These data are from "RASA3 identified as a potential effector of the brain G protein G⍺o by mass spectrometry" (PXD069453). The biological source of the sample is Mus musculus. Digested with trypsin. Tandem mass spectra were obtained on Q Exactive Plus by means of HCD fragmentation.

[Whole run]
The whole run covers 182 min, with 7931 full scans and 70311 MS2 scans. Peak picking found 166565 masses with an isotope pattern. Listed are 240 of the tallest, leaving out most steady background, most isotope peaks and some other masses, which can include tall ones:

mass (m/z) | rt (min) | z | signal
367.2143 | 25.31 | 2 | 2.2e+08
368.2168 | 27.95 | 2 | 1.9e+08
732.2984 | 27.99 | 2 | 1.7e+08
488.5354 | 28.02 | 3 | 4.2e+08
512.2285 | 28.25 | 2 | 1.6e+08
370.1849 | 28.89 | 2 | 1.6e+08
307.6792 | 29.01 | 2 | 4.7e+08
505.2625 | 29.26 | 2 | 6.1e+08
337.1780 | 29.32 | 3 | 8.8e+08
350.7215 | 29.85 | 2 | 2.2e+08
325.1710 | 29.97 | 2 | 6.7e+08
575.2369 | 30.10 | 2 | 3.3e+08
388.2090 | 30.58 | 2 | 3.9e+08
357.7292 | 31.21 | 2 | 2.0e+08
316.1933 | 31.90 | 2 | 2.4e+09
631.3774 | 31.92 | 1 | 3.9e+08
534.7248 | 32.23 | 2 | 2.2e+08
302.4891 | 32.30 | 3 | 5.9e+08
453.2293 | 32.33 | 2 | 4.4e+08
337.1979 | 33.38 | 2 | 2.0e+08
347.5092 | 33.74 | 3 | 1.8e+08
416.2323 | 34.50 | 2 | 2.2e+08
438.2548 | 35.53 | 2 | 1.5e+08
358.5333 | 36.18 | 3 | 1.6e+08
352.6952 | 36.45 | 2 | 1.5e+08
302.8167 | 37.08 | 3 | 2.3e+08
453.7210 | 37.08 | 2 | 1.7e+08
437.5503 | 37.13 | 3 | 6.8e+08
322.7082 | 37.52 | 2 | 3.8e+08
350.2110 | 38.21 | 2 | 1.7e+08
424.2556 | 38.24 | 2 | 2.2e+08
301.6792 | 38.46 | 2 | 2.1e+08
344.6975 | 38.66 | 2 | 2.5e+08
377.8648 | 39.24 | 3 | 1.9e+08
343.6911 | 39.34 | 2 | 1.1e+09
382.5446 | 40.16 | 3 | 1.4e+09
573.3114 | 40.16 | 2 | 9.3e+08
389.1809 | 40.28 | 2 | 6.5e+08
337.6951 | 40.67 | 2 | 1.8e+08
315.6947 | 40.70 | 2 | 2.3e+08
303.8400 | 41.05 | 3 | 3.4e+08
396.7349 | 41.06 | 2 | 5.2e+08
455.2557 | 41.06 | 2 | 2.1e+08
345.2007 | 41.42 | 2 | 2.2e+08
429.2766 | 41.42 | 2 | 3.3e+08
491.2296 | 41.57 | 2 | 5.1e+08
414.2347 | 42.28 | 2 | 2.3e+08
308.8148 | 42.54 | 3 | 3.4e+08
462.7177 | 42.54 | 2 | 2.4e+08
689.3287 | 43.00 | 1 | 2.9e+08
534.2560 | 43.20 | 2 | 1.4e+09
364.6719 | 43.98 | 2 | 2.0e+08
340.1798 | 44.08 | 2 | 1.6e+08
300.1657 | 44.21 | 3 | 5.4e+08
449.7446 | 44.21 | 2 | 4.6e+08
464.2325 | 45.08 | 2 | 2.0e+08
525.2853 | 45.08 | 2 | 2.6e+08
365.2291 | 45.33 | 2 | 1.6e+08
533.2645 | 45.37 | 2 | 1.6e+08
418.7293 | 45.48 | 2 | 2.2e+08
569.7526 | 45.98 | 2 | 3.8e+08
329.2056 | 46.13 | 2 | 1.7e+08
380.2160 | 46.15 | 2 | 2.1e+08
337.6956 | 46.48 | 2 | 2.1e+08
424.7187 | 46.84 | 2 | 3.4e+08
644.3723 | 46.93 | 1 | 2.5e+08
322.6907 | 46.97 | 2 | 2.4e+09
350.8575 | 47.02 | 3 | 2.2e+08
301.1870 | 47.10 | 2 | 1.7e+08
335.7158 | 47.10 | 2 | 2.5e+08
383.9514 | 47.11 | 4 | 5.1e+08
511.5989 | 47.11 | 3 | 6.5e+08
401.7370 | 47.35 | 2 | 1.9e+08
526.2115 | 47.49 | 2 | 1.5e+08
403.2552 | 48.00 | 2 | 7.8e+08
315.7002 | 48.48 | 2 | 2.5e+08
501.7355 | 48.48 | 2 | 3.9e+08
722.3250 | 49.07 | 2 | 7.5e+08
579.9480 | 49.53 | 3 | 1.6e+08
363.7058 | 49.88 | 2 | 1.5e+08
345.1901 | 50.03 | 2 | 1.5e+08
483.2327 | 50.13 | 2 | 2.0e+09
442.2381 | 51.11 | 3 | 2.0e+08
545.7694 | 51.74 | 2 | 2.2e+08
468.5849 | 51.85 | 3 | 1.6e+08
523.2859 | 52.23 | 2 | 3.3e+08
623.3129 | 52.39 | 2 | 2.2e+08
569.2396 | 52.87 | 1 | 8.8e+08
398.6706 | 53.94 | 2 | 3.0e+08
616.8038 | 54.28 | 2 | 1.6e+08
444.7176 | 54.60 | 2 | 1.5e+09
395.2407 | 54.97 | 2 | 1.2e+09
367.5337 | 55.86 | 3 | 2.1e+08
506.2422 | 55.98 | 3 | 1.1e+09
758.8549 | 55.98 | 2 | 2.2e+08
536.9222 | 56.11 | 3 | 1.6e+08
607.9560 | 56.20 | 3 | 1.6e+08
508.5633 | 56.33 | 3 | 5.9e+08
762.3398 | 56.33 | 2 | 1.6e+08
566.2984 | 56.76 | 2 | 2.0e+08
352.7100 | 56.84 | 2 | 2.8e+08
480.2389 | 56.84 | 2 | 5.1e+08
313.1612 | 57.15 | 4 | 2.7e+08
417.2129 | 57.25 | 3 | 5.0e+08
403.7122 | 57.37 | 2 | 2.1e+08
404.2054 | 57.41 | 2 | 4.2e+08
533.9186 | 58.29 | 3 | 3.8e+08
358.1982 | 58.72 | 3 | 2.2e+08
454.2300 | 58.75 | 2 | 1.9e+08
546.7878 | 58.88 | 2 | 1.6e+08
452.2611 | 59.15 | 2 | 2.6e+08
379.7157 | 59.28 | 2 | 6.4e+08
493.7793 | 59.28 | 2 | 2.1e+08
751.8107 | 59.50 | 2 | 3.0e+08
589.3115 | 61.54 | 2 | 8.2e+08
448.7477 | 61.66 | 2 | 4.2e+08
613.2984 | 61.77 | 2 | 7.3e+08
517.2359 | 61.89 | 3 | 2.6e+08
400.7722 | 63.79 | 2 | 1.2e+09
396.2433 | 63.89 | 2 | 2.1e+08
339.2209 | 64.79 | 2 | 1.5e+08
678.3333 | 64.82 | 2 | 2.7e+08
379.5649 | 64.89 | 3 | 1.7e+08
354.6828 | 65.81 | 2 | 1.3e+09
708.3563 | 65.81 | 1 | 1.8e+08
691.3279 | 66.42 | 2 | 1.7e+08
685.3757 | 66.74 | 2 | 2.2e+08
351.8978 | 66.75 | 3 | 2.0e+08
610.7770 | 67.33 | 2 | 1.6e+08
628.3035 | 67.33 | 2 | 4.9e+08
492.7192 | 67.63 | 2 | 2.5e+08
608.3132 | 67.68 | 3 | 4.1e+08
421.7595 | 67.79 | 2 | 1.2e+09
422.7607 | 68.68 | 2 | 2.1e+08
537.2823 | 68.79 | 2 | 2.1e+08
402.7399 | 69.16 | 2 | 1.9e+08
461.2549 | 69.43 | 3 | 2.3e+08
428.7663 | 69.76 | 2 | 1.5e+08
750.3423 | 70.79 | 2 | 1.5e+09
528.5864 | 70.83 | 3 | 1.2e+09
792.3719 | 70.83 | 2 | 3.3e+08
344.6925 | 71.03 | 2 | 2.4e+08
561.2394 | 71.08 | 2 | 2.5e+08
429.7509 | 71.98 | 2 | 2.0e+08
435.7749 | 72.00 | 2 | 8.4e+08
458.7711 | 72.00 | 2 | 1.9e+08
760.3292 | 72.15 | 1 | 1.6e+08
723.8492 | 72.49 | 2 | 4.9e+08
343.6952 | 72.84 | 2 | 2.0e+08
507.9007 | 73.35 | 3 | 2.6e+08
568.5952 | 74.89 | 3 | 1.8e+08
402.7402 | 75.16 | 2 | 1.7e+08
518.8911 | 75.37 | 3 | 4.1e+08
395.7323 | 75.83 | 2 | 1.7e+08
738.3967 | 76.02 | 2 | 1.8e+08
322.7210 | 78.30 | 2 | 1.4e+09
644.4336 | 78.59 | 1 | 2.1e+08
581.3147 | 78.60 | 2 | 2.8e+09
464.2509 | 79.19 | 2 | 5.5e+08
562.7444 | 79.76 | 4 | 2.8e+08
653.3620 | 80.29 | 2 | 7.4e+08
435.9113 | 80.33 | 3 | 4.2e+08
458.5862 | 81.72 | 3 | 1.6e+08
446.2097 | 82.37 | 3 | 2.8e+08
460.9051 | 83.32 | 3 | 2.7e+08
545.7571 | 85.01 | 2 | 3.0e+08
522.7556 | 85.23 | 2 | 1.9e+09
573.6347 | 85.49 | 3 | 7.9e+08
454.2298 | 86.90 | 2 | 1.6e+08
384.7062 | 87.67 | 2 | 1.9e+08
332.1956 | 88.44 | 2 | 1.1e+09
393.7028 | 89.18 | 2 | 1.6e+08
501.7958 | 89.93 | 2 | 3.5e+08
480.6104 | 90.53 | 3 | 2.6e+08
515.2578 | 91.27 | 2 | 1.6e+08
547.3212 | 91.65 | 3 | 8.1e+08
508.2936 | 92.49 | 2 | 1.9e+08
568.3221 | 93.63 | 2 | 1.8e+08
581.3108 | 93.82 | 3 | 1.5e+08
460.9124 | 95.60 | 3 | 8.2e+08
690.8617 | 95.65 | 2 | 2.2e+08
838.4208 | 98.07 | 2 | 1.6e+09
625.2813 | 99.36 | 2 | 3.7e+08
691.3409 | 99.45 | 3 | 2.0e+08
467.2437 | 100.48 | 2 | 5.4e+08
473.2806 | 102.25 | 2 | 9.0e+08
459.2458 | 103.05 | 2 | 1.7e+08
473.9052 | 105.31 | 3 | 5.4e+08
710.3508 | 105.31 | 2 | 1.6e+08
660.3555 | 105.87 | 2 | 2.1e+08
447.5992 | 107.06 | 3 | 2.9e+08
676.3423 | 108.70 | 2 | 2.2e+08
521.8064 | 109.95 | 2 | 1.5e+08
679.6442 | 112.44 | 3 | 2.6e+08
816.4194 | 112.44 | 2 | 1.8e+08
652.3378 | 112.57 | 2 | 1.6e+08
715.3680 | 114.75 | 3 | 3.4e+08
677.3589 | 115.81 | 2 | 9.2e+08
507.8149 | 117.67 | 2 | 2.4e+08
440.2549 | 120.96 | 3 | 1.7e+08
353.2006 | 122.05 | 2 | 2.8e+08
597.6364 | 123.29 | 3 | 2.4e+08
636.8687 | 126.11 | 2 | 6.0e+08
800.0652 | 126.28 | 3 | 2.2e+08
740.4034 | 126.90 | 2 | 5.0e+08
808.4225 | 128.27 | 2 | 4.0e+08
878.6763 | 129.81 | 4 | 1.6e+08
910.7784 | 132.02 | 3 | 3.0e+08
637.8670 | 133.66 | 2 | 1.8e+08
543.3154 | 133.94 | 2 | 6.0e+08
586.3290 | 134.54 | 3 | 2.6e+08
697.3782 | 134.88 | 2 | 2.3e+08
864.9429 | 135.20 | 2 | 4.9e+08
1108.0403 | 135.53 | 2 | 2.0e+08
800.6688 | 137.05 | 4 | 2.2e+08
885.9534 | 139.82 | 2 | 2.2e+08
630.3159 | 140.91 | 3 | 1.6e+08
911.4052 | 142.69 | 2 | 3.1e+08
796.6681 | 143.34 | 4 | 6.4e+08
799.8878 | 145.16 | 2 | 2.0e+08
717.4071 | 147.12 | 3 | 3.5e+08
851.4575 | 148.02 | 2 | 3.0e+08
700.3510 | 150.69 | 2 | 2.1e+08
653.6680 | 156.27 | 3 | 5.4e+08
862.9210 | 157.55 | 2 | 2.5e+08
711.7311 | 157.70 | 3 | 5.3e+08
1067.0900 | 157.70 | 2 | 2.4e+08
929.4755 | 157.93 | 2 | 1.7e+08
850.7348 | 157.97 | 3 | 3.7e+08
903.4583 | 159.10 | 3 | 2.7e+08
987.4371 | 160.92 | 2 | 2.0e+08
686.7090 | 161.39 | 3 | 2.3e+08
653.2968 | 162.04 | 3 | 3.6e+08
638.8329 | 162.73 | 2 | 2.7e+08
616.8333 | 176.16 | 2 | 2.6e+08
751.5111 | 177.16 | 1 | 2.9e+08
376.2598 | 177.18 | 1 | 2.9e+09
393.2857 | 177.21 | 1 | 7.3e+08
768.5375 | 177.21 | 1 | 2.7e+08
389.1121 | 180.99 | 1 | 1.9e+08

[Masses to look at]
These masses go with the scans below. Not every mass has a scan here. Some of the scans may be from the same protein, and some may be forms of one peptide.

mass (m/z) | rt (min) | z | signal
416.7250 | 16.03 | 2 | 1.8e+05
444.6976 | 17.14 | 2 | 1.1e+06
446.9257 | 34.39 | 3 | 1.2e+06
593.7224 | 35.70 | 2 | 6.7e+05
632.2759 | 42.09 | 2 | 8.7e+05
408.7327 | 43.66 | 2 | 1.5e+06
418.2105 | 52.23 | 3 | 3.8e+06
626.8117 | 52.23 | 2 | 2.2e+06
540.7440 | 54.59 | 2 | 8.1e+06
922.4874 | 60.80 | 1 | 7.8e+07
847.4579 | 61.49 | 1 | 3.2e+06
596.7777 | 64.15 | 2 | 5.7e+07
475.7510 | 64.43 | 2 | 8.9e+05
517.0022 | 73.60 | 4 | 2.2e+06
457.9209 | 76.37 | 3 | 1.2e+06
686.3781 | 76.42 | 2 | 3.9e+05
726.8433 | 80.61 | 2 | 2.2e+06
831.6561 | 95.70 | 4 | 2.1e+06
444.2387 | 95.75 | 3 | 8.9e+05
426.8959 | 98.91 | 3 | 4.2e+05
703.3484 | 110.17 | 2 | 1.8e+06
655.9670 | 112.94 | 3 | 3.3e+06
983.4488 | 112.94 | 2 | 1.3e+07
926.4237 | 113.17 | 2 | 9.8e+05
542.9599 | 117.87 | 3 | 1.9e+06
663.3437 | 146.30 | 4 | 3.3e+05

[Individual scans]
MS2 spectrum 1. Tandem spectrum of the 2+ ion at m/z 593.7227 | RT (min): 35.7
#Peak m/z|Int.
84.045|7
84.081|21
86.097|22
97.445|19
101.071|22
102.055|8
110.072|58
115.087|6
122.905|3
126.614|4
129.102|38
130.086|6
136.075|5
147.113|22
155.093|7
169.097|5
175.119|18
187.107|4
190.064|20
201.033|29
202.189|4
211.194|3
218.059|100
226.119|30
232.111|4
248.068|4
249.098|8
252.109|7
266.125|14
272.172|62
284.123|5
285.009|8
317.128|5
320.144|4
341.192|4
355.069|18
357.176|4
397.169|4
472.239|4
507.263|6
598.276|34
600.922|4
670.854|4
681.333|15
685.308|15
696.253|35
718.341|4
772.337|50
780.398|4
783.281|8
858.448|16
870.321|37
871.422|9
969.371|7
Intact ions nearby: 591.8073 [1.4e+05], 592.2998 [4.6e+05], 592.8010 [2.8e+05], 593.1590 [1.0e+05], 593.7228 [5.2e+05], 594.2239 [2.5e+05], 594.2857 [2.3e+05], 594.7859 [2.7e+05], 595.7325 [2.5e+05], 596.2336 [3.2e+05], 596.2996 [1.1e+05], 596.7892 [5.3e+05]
Peak assignments: 175.119: y1, 272.172: y2, 696.253: y5, 783.281: y6, 870.321: y7, 218.059: b2, 317.128: b3, 341.192: y3-H3PO4, 598.276: y5-H3PO4, 685.308: y6-H3PO4, 772.337: y7-H3PO4, 190.064: a2, 169.097: internal VS-H2O, 187.107: internal VS
Best match: GC[Carbamidomethyl]VSSPC[Carbamidomethyl]S[Phospho]PR, 99%
From: Tsc22 domain family, member 4 (Tsc22d4, D3YZZ4)

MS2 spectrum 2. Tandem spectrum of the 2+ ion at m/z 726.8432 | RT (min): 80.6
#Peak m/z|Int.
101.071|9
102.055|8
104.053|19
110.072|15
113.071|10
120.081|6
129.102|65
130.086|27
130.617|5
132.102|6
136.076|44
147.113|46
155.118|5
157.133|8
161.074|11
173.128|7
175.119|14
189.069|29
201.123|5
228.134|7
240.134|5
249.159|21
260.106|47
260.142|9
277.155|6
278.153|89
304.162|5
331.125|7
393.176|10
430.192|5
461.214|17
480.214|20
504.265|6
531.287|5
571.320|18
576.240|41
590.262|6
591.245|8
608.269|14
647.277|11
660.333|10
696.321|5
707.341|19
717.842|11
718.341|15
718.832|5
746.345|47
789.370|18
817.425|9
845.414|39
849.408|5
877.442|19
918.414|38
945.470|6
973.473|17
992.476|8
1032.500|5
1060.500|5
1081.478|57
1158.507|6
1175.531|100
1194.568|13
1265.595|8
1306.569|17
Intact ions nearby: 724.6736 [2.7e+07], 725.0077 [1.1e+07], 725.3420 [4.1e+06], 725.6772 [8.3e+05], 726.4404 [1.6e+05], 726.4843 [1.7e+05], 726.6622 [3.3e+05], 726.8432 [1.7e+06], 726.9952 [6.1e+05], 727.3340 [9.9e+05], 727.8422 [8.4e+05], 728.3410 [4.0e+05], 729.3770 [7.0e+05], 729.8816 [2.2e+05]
Peak assignments: 147.113: y1, 278.153: y2, 393.176: y3, 480.214: y4, 608.269: y5, 707.341: y6, 877.442: y8, 992.476: y9, 461.214: b3, 576.240: b4, 647.277: b5, 746.345: b6, 845.414: b7, 973.473: b8, 1060.500: b9, 1175.531: b10, 1306.569: b11, 129.102: y1-H2O, 130.086: y1-NH3, 260.142: y2-H2O, 590.262: y5-H2O, 591.245: y5-NH3, 1158.507: b10-NH3, 817.425: a7, 945.470: a8, 717.842: precursor-H2O²⁺, 228.134: internal VQ, 331.125: internal QSD, 430.192: internal VQSD, 101.071: imm Q, 104.053: imm M, 120.081: imm F, 718.341: precursor-H2O²⁺ isotope
Best match: [Acetyl]-RFDDAVVQSDMK, 80%
From: Heat shock cognate 71 kDa protein (Hspa8, P63017), if the peptide is right

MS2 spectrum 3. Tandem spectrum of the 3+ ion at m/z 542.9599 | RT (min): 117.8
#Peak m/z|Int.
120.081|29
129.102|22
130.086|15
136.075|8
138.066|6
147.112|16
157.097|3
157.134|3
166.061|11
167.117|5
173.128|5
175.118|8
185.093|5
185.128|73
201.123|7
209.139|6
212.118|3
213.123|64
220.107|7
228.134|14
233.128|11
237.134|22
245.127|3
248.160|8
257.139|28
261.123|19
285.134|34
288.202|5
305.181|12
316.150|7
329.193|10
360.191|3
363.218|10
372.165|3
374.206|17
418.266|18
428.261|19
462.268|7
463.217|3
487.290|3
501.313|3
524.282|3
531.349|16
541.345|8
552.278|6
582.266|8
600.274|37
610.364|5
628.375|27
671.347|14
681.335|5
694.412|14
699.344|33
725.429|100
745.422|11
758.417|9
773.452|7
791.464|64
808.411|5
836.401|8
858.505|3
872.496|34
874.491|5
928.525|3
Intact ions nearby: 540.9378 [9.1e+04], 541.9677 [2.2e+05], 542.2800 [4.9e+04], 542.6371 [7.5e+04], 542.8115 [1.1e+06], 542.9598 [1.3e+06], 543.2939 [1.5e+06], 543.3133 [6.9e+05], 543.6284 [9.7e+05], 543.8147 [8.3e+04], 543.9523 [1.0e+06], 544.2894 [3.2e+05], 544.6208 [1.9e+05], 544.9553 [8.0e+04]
Peak assignments: 147.112: y1, 248.160: y2, 305.181: y3, 418.266: y4, 531.349: y5, 694.412: y6, 791.464: y7, 928.525: y8, 285.134: b2, 372.165: b3, 600.274: b5, 699.344: b6, 836.401: b7, 129.102: y1-H2O, 130.086: y1-NH3, 201.123: y4-NH3²⁺, 773.452: y7-H2O, 582.266: b5-H2O, 681.335: b6-H2O, 257.139: a2, 671.347: a6, 808.411: a7, 316.150: internal SLD, 374.206: internal PYI, 463.217: internal FSLD, 487.290: internal PYIL, 120.081: imm F, 136.075: imm Y
Best match: HFSLDVHPYILGTK, 99%
From: Pannexin-2 (Panx2, Q6IMP4)

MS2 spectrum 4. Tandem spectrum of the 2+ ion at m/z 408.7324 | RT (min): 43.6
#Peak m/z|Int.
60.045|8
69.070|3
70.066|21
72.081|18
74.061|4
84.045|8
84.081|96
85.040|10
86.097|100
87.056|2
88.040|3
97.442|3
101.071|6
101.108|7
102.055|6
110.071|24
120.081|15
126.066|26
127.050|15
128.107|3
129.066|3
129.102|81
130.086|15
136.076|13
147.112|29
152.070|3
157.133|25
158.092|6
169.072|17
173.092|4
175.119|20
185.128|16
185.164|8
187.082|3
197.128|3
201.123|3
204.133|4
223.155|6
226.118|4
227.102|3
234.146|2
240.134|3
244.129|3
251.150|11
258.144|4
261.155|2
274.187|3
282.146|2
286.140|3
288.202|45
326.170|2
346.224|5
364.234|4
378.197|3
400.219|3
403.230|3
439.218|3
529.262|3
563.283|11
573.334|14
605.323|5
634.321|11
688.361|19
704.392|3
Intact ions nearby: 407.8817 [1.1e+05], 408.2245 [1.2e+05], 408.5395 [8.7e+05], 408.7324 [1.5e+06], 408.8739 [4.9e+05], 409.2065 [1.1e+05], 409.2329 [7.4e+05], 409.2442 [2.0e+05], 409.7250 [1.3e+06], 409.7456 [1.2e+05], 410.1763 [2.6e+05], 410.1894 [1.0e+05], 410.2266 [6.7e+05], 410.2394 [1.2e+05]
Peak assignments: 175.119: y1, 288.202: y2, 403.230: y3, 573.334: y5, 688.361: y6, 244.129: b2, 529.262: b5, 158.092: y1-NH3, 226.118: b2-H2O, 227.102: b2-NH3, 101.108: a1, 400.219: precursor-NH3²⁺, 286.140: internal DGL, 84.081: imm K-NH3, 86.097: imm L/I, 88.040: imm D
Best match: KDGLDLR, 95%
From: Actin-binding LIM protein 2 (Ablim2, Q8BL65)

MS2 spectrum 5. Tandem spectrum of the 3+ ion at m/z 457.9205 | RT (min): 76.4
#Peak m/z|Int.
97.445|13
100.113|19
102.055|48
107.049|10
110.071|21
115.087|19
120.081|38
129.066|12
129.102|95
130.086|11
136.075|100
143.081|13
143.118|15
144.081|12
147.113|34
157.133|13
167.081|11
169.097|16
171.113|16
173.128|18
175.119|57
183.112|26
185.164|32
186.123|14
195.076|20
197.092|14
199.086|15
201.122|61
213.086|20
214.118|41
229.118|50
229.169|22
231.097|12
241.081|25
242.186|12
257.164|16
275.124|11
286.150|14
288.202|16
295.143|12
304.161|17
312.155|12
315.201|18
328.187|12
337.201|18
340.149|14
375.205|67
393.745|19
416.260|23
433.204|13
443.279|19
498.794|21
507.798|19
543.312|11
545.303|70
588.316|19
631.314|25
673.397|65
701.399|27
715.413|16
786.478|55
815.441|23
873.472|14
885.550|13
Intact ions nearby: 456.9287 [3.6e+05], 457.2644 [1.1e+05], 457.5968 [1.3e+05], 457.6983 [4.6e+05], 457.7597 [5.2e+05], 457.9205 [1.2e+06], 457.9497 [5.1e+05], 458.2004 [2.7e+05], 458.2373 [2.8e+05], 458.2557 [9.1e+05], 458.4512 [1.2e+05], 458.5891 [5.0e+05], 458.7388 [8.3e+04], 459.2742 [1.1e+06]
Peak assignments: 175.119: y1, 288.202: y2, 416.260: y3, 545.303: y4, 673.397: y5, 337.201: y5²⁺, 786.478: y6, 393.745: y6²⁺, 885.550: y7, 443.279: y7²⁺, 507.798: y8²⁺, 498.794: y8-H2O²⁺, 241.081: b2-H2O, 340.149: b3-H2O, 102.055: a1, 231.097: a2, 328.187: internal VEV
Best match: EEVEVLKEQIR, 99%
From: Tsc22 domain family, member 4 (Tsc22d4, D3YZZ4) (or a close relative)
Likely co-fragmented peptide: VNINVPMK (2+), giving 147.113: y1, 214.118: b2, 375.205: y3, 588.316: y5, 701.399: y6, 815.441: y7

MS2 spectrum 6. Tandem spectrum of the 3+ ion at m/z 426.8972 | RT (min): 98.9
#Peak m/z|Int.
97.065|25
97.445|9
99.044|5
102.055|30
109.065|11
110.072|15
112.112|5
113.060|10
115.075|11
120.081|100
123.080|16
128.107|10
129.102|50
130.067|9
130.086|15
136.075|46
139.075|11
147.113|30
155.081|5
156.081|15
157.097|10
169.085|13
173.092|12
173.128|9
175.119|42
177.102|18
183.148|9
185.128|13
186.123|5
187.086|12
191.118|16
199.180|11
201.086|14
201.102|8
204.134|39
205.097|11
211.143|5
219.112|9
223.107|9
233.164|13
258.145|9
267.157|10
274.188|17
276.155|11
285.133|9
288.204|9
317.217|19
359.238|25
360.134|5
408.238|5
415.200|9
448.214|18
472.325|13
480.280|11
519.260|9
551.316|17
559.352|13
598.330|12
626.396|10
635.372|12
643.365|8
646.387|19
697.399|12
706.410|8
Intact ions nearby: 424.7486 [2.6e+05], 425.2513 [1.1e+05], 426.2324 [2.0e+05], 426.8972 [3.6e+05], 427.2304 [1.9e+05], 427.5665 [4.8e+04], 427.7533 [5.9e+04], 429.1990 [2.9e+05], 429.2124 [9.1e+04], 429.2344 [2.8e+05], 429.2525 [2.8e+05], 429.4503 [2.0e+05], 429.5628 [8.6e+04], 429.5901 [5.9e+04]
Peak assignments: 147.113: y1, 204.134: y2, 317.217: y3, 480.280: y4, 551.316: y5, 415.200: b3, 129.102: y1-H2O, 130.086: y1-NH3, 186.123: y2-H2O, 130.067: a1, 102.055: imm E, 136.075: imm Y
Best match: [Delta:H(2)C(2)]-MKEIAEAYLGK, 85%
From: Heat shock cognate 71 kDa protein (Hspa8, P63017)

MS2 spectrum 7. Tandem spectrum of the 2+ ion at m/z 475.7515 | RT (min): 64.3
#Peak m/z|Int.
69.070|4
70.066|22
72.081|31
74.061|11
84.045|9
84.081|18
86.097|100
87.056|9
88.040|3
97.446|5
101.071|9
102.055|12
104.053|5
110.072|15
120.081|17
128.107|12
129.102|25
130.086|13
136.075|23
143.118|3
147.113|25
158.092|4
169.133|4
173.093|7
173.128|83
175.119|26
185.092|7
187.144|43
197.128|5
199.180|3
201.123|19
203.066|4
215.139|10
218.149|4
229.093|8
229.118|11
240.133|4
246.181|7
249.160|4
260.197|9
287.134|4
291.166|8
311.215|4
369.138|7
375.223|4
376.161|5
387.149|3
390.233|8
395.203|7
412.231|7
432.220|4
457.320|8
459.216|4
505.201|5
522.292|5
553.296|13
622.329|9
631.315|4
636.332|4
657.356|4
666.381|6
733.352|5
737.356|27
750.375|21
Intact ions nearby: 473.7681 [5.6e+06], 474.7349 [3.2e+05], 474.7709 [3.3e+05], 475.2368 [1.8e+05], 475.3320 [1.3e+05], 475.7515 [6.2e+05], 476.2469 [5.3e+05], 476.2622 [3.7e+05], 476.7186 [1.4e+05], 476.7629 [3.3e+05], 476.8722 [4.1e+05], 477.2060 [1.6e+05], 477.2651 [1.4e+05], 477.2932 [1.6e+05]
Peak assignments: 147.113: y1, 246.181: y2, 375.223: y3, 522.292: y4, 636.332: y5, 750.375: y6, 201.123: b2, 129.102: y1-H2O, 130.086: y1-NH3, 733.352: y6-NH3, 173.128: a2, 229.093: internal NN, 229.118: internal EV, 376.161: internal NNF, 505.201: internal NNFE, 72.081: imm V, 84.045: imm E-H2O, 84.081: imm K-NH3, 86.097: imm L/I, 87.056: imm N, 102.055: imm E, 120.081: imm F
Best match: SINNFEVK, 99%
From: Caspase-3 (Casp3, P70677)

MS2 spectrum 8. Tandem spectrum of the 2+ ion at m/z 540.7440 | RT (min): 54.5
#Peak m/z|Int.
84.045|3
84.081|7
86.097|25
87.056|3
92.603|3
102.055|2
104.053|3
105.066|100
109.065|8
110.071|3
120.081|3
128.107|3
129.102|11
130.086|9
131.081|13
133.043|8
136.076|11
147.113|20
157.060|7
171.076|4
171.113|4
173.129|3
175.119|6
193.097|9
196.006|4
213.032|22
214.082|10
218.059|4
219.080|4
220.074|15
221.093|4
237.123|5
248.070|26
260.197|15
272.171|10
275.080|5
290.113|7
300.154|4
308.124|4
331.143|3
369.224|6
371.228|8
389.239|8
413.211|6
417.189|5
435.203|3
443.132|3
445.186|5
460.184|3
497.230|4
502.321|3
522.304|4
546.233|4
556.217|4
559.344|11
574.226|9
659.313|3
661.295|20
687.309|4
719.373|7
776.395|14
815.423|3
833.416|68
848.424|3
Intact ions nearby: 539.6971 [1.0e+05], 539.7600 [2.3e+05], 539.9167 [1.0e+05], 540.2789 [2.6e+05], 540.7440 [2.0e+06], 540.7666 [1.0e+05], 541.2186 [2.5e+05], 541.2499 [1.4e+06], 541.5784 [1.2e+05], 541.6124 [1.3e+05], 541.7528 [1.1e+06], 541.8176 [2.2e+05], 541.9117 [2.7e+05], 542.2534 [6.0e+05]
Peak assignments: 147.113: y1, 260.197: y2, 389.239: y3, 502.321: y4, 559.344: y5, 719.373: y6, 776.395: y7, 833.416: y8, 497.230: y9²⁺, 248.070: b2, 129.102: y1-H2O, 130.086: y1-NH3, 371.228: y3-H2O, 220.074: a2, 275.080: internal C[Carbamidomethyl]GG, 300.154: internal GLE, 331.143: internal C[Carbamidomethyl]GL, 460.184: internal C[Carbamidomethyl]GLE, 84.045: imm E-H2O, 84.081: imm K-NH3, 86.097: imm L/I, 102.055: imm E, 133.043: imm C(cam)
Best match: SC[Carbamidomethyl]GGC[Carbamidomethyl]GLEIK, 99%
From: Actin-binding LIM protein 2 (Ablim2, Q8BL65)

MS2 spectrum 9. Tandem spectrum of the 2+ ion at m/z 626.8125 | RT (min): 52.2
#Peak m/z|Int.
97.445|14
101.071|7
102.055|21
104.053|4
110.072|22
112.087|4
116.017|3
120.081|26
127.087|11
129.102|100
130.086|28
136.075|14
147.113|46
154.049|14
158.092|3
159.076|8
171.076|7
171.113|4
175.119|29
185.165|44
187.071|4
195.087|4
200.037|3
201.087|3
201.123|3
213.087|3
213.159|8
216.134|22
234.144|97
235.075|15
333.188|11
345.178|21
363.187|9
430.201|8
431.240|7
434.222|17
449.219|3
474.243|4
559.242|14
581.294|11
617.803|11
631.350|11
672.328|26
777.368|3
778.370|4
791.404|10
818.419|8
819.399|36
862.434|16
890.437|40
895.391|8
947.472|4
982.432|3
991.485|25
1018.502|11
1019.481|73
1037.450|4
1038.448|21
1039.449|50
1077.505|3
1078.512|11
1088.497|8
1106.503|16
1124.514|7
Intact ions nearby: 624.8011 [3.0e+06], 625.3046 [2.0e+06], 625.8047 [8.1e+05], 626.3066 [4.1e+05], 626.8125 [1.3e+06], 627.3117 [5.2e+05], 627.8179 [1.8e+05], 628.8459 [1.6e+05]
Peak assignments: 147.113: y1, 234.144: y2, 363.187: y3, 434.222: y4, 581.294: y5, 159.076: b2, 430.201: b4, 559.242: b5, 672.328: b6, 819.399: b7, 890.437: b8, 1019.481: b9, 1106.503: b10, 129.102: y1-H2O, 130.086: y1-NH3, 216.134: y2-H2O, 345.178: y3-H2O, 1077.505: y9-NH3, 1088.497: b10-H2O, 791.404: a7, 991.485: a9, 1078.512: a10, 617.803: precursor-H2O²⁺, 201.087: internal AT[Formyl], 102.055: imm E, 112.087: imm R-NH3, 120.081: imm F
Best match: ASRDEIFAT[Formyl]SK, 90%
From: Myosin-11 (Myh11, O08638)

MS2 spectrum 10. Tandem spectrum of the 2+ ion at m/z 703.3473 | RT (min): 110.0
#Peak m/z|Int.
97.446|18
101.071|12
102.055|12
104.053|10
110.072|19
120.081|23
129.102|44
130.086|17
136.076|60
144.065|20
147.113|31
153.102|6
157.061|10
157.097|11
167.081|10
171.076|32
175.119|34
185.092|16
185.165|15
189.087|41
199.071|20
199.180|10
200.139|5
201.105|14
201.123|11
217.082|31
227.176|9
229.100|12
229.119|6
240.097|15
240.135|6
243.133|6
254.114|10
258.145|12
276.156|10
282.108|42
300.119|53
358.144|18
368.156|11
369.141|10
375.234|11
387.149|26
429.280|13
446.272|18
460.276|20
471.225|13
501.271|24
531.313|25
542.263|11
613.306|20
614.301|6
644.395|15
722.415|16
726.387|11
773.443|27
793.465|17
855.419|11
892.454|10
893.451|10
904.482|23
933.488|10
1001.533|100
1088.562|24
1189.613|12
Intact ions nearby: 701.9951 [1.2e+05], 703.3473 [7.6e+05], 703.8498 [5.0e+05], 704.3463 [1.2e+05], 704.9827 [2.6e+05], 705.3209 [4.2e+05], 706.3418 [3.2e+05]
Peak assignments: 147.113: y1, 276.156: y2, 460.276: y4, 531.313: y5, 644.395: y6, 773.443: y7, 904.482: y8, 1001.533: y9, 501.271: y9²⁺, 1088.562: y10, 1189.613: y11, 217.082: b2, 129.102: y1-H2O, 130.086: y1-NH3, 258.145: y2-H2O, 199.071: b2-H2O, 300.119: b3-H2O, 387.149: b4-H2O, 189.087: a2, 157.097: internal SP-CO, 167.081: internal SP-H2O, 185.092: internal SP, 201.105: internal PM-CO, 229.100: internal PM, 243.133: internal EL, 358.144: internal PME, 471.225: internal PMEL, 542.263: internal PMELA, 613.306: internal PMELAA, 102.055: imm E, 104.053: imm M
Best match: DTTSPMELAALEK, 99%
From: Phosphofurin acidic cluster sorting protein 1 (Pacs1, Q8K212)

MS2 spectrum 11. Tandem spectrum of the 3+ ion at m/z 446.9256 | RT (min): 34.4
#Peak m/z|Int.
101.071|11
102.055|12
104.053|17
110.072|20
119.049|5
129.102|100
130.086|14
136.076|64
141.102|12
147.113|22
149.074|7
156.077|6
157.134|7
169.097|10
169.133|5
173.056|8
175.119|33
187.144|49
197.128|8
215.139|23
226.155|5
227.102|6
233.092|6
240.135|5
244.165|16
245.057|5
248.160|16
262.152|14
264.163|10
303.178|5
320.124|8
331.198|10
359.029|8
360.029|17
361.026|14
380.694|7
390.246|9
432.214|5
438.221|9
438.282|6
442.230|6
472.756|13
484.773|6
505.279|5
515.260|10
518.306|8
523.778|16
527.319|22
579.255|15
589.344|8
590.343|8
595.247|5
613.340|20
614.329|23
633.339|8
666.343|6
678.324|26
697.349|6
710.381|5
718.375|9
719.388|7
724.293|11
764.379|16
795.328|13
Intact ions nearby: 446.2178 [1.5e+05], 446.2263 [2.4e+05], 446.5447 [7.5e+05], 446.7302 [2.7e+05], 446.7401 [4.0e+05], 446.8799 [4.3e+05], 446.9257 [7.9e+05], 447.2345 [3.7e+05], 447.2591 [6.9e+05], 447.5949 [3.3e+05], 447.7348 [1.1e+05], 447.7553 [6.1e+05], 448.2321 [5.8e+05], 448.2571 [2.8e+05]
Peak assignments: none made
Best match: unidentified

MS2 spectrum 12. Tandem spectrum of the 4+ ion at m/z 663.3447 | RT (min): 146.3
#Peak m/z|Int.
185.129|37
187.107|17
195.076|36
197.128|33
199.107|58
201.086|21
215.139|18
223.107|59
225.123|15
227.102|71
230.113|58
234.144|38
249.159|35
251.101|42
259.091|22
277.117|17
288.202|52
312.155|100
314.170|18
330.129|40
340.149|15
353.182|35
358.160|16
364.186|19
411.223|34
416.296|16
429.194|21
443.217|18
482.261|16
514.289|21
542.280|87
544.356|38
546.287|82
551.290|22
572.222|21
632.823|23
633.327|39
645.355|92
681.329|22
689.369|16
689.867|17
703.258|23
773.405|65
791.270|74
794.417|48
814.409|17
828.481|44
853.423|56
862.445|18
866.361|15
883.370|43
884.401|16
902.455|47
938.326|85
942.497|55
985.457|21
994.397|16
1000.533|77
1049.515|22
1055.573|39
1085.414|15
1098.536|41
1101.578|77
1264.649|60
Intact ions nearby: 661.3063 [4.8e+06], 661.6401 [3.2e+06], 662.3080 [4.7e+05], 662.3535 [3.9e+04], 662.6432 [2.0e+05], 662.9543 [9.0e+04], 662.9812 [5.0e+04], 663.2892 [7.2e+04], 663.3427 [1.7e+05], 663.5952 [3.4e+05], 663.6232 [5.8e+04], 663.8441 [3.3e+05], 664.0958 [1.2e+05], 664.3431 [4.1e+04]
Peak assignments: 416.296: y3, 544.356: y4, 828.481: y6, 1000.533: y8, 1101.578: y9, 551.290: y9²⁺, 1264.649: y10, 632.823: y10²⁺, 689.369: y11²⁺, 814.409: y13²⁺, 185.129: b2, 314.170: b3, 443.217: b4, 542.280: b5, 853.423: b8, 514.289: a5, 312.155: internal PVD, 330.129: internal AEE, 340.149: internal EEV-H2O, 358.160: internal EEV, 364.186: internal SYL, 411.223: internal VPVD, 429.194: internal AEEV, 482.261: internal PVDVA, 689.867: y11²⁺ isotope
Best match: LAEEVPVDVASYLYTGDFHQLKR, 99%
From: Metabotropic glycine receptor (Gpr158, Q8C419)

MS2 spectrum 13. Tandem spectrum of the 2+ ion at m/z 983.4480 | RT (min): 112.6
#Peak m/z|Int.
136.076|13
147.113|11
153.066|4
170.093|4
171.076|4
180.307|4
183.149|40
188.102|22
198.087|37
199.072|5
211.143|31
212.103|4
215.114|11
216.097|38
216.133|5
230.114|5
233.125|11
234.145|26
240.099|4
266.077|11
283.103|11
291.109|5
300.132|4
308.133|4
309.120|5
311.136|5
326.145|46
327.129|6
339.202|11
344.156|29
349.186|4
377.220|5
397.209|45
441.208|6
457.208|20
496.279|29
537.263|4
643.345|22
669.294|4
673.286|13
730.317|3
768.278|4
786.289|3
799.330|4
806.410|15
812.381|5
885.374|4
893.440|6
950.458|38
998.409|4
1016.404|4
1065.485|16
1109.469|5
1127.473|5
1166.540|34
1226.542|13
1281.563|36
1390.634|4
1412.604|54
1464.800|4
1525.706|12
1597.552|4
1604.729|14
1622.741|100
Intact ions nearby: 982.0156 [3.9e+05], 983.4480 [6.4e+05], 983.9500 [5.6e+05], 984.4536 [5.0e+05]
Peak assignments: 147.113: y1, 234.145: y2, 397.209: y3, 496.279: y4, 643.345: y5, 806.410: y6, 893.440: y7, 950.458: y8, 1065.485: y9, 1166.540: y10, 1281.563: y11, 1412.604: y12, 1525.706: y13, 1622.741: y14, 216.097: b2, 344.156: b3, 441.208: b4, 216.133: y2-H2O, 1604.729: y14-H2O, 198.087: b2-H2O, 199.072: b2-NH3, 326.145: b3-H2O, 327.129: b3-NH3, 537.263: b5-NH3, 188.102: a2, 183.149: internal PI-CO, 211.143: internal PI, 212.103: internal TQ-H2O, 230.114: internal TQ, 339.202: internal QPI, 457.208: internal PIMD, 673.286: internal PIMDTD, 136.076: imm Y
Best match: NTQPIMDTDGSYFVYSK, 99%
From: Ig gamma-1 chain C region, membrane-bound form (Ighg1, P01869) (or a close relative)

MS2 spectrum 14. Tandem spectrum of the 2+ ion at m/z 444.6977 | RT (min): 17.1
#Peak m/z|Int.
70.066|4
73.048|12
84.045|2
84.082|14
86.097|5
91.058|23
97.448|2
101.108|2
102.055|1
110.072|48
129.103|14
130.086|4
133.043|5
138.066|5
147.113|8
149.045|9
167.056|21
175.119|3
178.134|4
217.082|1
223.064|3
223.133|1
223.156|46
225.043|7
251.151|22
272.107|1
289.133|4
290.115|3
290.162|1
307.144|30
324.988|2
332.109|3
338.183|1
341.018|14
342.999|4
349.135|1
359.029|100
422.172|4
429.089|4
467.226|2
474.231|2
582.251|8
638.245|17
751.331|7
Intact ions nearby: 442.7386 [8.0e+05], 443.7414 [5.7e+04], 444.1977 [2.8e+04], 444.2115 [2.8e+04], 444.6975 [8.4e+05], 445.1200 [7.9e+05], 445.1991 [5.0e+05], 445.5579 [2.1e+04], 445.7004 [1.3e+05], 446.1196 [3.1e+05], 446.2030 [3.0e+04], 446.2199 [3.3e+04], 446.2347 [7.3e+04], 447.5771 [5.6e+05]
Peak assignments: 147.113: y1, 307.144: y2, 422.172: y3, 638.245: y5, 751.331: y6, 251.151: b2, 338.183: b3, 467.226: b4, 582.251: b5, 129.103: y1-H2O, 130.086: y1-NH3, 289.133: y2-H2O, 290.115: y2-NH3, 223.156: a2, 217.082: internal SE, 332.109: internal SED, 84.045: imm E-H2O, 84.082: imm K-NH3, 86.097: imm L/I, 101.108: imm K, 102.055: imm E, 110.072: imm H, 133.043: imm C(cam)
Best match: HISEDC[Carbamidomethyl]K, 99%
From: Actin-binding LIM protein 1 (Ablim1, E9Q9C1)

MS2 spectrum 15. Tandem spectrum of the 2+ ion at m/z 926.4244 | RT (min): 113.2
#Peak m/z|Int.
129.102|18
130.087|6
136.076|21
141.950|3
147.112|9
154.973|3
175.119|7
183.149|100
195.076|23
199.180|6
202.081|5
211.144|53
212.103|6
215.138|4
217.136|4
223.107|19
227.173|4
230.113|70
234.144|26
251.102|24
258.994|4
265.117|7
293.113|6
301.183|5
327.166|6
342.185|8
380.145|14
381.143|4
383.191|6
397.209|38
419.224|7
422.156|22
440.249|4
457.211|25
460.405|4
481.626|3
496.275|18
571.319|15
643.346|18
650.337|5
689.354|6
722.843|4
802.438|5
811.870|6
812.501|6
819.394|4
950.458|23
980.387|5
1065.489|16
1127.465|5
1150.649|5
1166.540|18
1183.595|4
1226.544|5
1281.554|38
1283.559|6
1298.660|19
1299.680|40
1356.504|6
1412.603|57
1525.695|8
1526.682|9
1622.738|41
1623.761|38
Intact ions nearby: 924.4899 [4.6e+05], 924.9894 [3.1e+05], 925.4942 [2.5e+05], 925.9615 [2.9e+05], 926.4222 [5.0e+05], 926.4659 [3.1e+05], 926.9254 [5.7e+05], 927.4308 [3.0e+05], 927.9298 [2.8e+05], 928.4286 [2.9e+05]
Relative to scan 13, the neutral mass is about 114.05 Da lighter. Recurring here: that scan's y5, y8, y9, y10, y11, y12, y13 and y14. Moved by the same mass: that scan's b3 to 230.113 (b2 here), b4 to 327.166 (b3 here).
Peak assignments: 147.112: y1, 234.144: y2, 397.209: y3, 496.275: y4, 643.346: y5, 950.458: y8, 1065.489: y9, 1166.540: y10, 1281.554: y11, 1412.603: y12, 1525.695: y13, 1622.738: y14, 811.870: y14²⁺, 230.113: b2, 327.166: b3, 440.249: b4, 129.102: y1-H2O, 130.087: y1-NH3, 212.103: b2-H2O, 183.149: internal PI-CO, 211.144: internal PI, 223.107: internal SY-CO, 251.102: internal SY, 342.185: internal PIM, 457.211: internal PIMD, 136.076: imm Y
Best match: TQPIMDTDGSYFVYSK, 99%
From: Ig gamma-1 chain C region, membrane-bound form (Ighg1, P01869) (or a close relative)

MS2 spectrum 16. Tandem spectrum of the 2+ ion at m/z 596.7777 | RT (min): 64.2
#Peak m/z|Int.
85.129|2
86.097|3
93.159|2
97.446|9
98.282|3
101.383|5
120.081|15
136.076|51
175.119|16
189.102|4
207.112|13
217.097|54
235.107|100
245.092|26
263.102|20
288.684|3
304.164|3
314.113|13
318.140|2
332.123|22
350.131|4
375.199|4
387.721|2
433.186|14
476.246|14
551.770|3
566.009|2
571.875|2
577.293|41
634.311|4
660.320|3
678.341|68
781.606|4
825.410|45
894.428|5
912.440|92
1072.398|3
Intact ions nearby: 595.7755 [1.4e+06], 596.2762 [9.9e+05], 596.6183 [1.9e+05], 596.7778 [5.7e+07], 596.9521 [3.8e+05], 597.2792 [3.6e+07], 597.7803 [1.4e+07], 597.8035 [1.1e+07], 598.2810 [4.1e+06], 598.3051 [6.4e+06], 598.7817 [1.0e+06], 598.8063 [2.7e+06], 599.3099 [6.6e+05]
Peak assignments: none made
Best match: no confident match

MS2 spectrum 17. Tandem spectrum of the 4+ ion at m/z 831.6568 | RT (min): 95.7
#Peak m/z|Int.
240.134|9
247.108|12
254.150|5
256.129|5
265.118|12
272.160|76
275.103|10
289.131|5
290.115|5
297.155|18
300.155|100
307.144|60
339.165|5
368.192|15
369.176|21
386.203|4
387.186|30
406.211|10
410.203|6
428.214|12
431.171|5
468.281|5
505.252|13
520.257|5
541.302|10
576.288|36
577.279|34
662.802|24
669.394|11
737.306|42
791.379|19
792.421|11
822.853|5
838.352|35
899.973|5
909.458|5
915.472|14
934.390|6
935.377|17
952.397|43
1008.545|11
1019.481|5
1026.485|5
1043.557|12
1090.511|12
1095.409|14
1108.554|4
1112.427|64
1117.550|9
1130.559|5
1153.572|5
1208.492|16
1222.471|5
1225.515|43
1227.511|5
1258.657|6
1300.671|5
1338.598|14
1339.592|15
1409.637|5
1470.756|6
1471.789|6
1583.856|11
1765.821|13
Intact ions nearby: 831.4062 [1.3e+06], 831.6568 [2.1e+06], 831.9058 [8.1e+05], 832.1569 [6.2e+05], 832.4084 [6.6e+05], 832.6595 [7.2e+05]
Peak assignments: none made
Best match: unassigned

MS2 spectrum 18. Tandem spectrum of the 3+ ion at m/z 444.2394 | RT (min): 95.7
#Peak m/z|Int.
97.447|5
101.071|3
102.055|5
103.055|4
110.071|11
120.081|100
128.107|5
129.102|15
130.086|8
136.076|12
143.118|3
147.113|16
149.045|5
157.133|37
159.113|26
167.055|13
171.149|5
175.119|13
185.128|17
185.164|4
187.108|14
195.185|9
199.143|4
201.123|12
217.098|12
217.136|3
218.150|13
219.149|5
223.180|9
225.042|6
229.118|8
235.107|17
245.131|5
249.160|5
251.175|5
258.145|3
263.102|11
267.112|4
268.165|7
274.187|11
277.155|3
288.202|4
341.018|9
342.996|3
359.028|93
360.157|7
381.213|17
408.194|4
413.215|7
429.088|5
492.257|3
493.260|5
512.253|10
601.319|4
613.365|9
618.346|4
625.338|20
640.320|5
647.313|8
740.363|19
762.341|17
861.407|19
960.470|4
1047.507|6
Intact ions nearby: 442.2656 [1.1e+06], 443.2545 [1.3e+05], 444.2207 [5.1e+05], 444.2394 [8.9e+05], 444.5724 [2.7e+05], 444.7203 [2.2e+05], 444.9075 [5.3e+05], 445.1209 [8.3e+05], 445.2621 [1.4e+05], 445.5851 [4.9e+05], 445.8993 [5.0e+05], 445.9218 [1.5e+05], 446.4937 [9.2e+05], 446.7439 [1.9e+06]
Peak assignments: 147.113: y1, 413.215: y3, 647.313: y5, 762.341: y6, 861.407: y7, 960.470: y8, 1047.507: y9, 185.128: b2, 129.102: y1-H2O, 130.086: y1-NH3, 258.145: y2-H2O, 157.133: a2, 102.055: imm E, 110.071: imm H, 120.081: imm F
Best match: ALVSVVDSFHEK, 99%
From: Nesprin-1 (Syne1, Q6ZWR6)

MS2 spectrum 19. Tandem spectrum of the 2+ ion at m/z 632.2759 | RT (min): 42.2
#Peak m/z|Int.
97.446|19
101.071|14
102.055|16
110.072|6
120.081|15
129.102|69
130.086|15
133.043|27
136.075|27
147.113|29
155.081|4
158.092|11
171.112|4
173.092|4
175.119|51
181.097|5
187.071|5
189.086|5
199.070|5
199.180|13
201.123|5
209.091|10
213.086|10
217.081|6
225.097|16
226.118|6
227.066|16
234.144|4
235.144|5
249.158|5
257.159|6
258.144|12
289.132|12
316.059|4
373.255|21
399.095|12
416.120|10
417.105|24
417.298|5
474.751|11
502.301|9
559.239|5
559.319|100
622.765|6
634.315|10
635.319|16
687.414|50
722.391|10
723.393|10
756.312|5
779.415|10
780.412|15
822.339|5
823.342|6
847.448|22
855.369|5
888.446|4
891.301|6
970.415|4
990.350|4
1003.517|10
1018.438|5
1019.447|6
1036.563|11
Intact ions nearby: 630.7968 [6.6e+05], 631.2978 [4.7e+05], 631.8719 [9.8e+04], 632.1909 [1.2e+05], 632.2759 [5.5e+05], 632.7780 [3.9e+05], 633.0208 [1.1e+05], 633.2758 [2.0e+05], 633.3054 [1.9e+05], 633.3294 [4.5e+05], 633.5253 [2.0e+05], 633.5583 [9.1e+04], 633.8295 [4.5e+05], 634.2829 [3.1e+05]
Peak assignments: 175.119: y1, 373.255: y3, 502.301: y4, 559.319: y5, 687.414: y6, 847.448: y7, 474.751: y8²⁺, 316.059: b3, 417.105: b4, 891.301: b8, 990.350: b9, 158.092: y1-NH3, 257.159: y2-NH3, 399.095: b4-H2O, 102.055: imm E, 133.043: imm C(cam)
Best match: C[Pyro-carbamidomethyl]GDTC[Carbamidomethyl]KGEVVR, 70%
From: Actin-binding LIM protein 3 (Ablim3, Q69ZX8), if the peptide is right

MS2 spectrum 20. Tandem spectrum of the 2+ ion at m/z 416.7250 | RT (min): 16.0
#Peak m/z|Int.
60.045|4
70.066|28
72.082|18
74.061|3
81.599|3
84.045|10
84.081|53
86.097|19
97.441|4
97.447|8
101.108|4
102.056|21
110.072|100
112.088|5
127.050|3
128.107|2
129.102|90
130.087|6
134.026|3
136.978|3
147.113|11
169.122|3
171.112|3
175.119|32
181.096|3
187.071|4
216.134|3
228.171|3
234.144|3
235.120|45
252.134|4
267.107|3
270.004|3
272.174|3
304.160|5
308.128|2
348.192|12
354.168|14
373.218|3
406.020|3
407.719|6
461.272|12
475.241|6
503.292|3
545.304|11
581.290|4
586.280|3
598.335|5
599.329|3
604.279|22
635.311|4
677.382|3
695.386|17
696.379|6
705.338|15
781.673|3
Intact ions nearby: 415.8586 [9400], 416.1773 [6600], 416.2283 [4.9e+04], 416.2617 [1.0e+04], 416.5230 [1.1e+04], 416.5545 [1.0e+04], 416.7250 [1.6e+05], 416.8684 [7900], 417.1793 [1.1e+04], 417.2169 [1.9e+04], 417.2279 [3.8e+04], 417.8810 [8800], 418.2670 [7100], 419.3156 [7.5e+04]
Peak assignments: 147.113: y1, 234.144: y2, 348.192: y3, 461.272: y4, 598.335: y5, 695.386: y6, 235.120: b2, 129.102: y1-H2O, 130.087: y1-NH3, 216.134: y2-H2O, 677.382: y6-H2O, 354.168: b3-H2O, 581.290: b5-H2O, 407.719: precursor-H2O²⁺, 60.045: imm S, 70.066: imm P, 84.081: imm K-NH3, 86.097: imm L/I, 101.108: imm K, 110.072: imm H
Best match: HPHLNSK, 99%
From: Lysocardiolipin acyltransferase 1 (Lclat1, Q3UN02)

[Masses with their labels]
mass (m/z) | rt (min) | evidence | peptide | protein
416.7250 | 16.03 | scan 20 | HPHLNSK | Lclat1
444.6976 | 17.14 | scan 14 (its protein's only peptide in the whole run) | HISEDC[Carbamidomethyl]K | Ablim1 (rests on one peptide)
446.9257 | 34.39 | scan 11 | unknown | -
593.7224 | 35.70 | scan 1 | GC[Carbamidomethyl]VSSPC[Carbamidomethyl]S[Phospho]PR | Tsc22d4
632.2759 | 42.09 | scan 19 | C[Pyro-carbamidomethyl]GDTC[Carbamidomethyl]KGEVVR (uncertain) | Ablim3, if the peptide is right
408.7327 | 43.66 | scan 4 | KDGLDLR | Ablim2
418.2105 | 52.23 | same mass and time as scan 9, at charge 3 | ASRDEIFAT[Formyl]SK | Myh11
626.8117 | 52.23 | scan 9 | ASRDEIFAT[Formyl]SK | Myh11
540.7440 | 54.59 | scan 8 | SC[Carbamidomethyl]GGC[Carbamidomethyl]GLEIK | Ablim2
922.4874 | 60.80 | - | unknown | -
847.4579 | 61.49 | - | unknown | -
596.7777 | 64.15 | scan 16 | unknown | -
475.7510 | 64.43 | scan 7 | SINNFEVK | Casp3
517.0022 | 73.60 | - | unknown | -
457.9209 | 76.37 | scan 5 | EEVEVLKEQIR | Tsc22d4 (or a close relative)
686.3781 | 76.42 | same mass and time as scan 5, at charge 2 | EEVEVLKEQIR | Tsc22d4 (or a close relative)
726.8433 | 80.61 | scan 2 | [Acetyl]-RFDDAVVQSDMK (uncertain) | Hspa8, if the peptide is right
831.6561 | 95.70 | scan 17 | unknown | -
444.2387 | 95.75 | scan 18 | ALVSVVDSFHEK | Syne1
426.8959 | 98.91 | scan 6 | [Delta:H(2)C(2)]-MKEIAEAYLGK | Hspa8
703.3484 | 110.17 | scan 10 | DTTSPMELAALEK | Pacs1
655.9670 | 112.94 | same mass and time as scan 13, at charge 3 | NTQPIMDTDGSYFVYSK | Ighg1 (or a close relative)
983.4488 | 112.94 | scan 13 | NTQPIMDTDGSYFVYSK | Ighg1 (or a close relative)
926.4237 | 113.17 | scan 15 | TQPIMDTDGSYFVYSK | Ighg1 (or a close relative)
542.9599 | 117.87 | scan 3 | HFSLDVHPYILGTK | Panx2
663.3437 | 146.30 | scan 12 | LAEEVPVDVASYLYTGDFHQLKR | Gpr158

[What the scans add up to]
- Scans 1 and 5: 2 peptides of Tsc22 domain family, member 4 (Tsc22d4, D3YZZ4). These scans cover residues 31-40 and 112-122 of its 168 residues. 1 of the peptides could also come from a close relative.
- Scans 4 and 8: 2 peptides of Actin-binding LIM protein 2 (Ablim2, Q8BL65). These scans cover residues 152-161 and 521-527 of its 612 residues.
- Scans 13 and 15: 2 peptides of Ig gamma-1 chain C region, membrane-bound form (Ighg1, P01869). These scans cover residues 270-286 of its 393 residues. Each could also come from a close relative.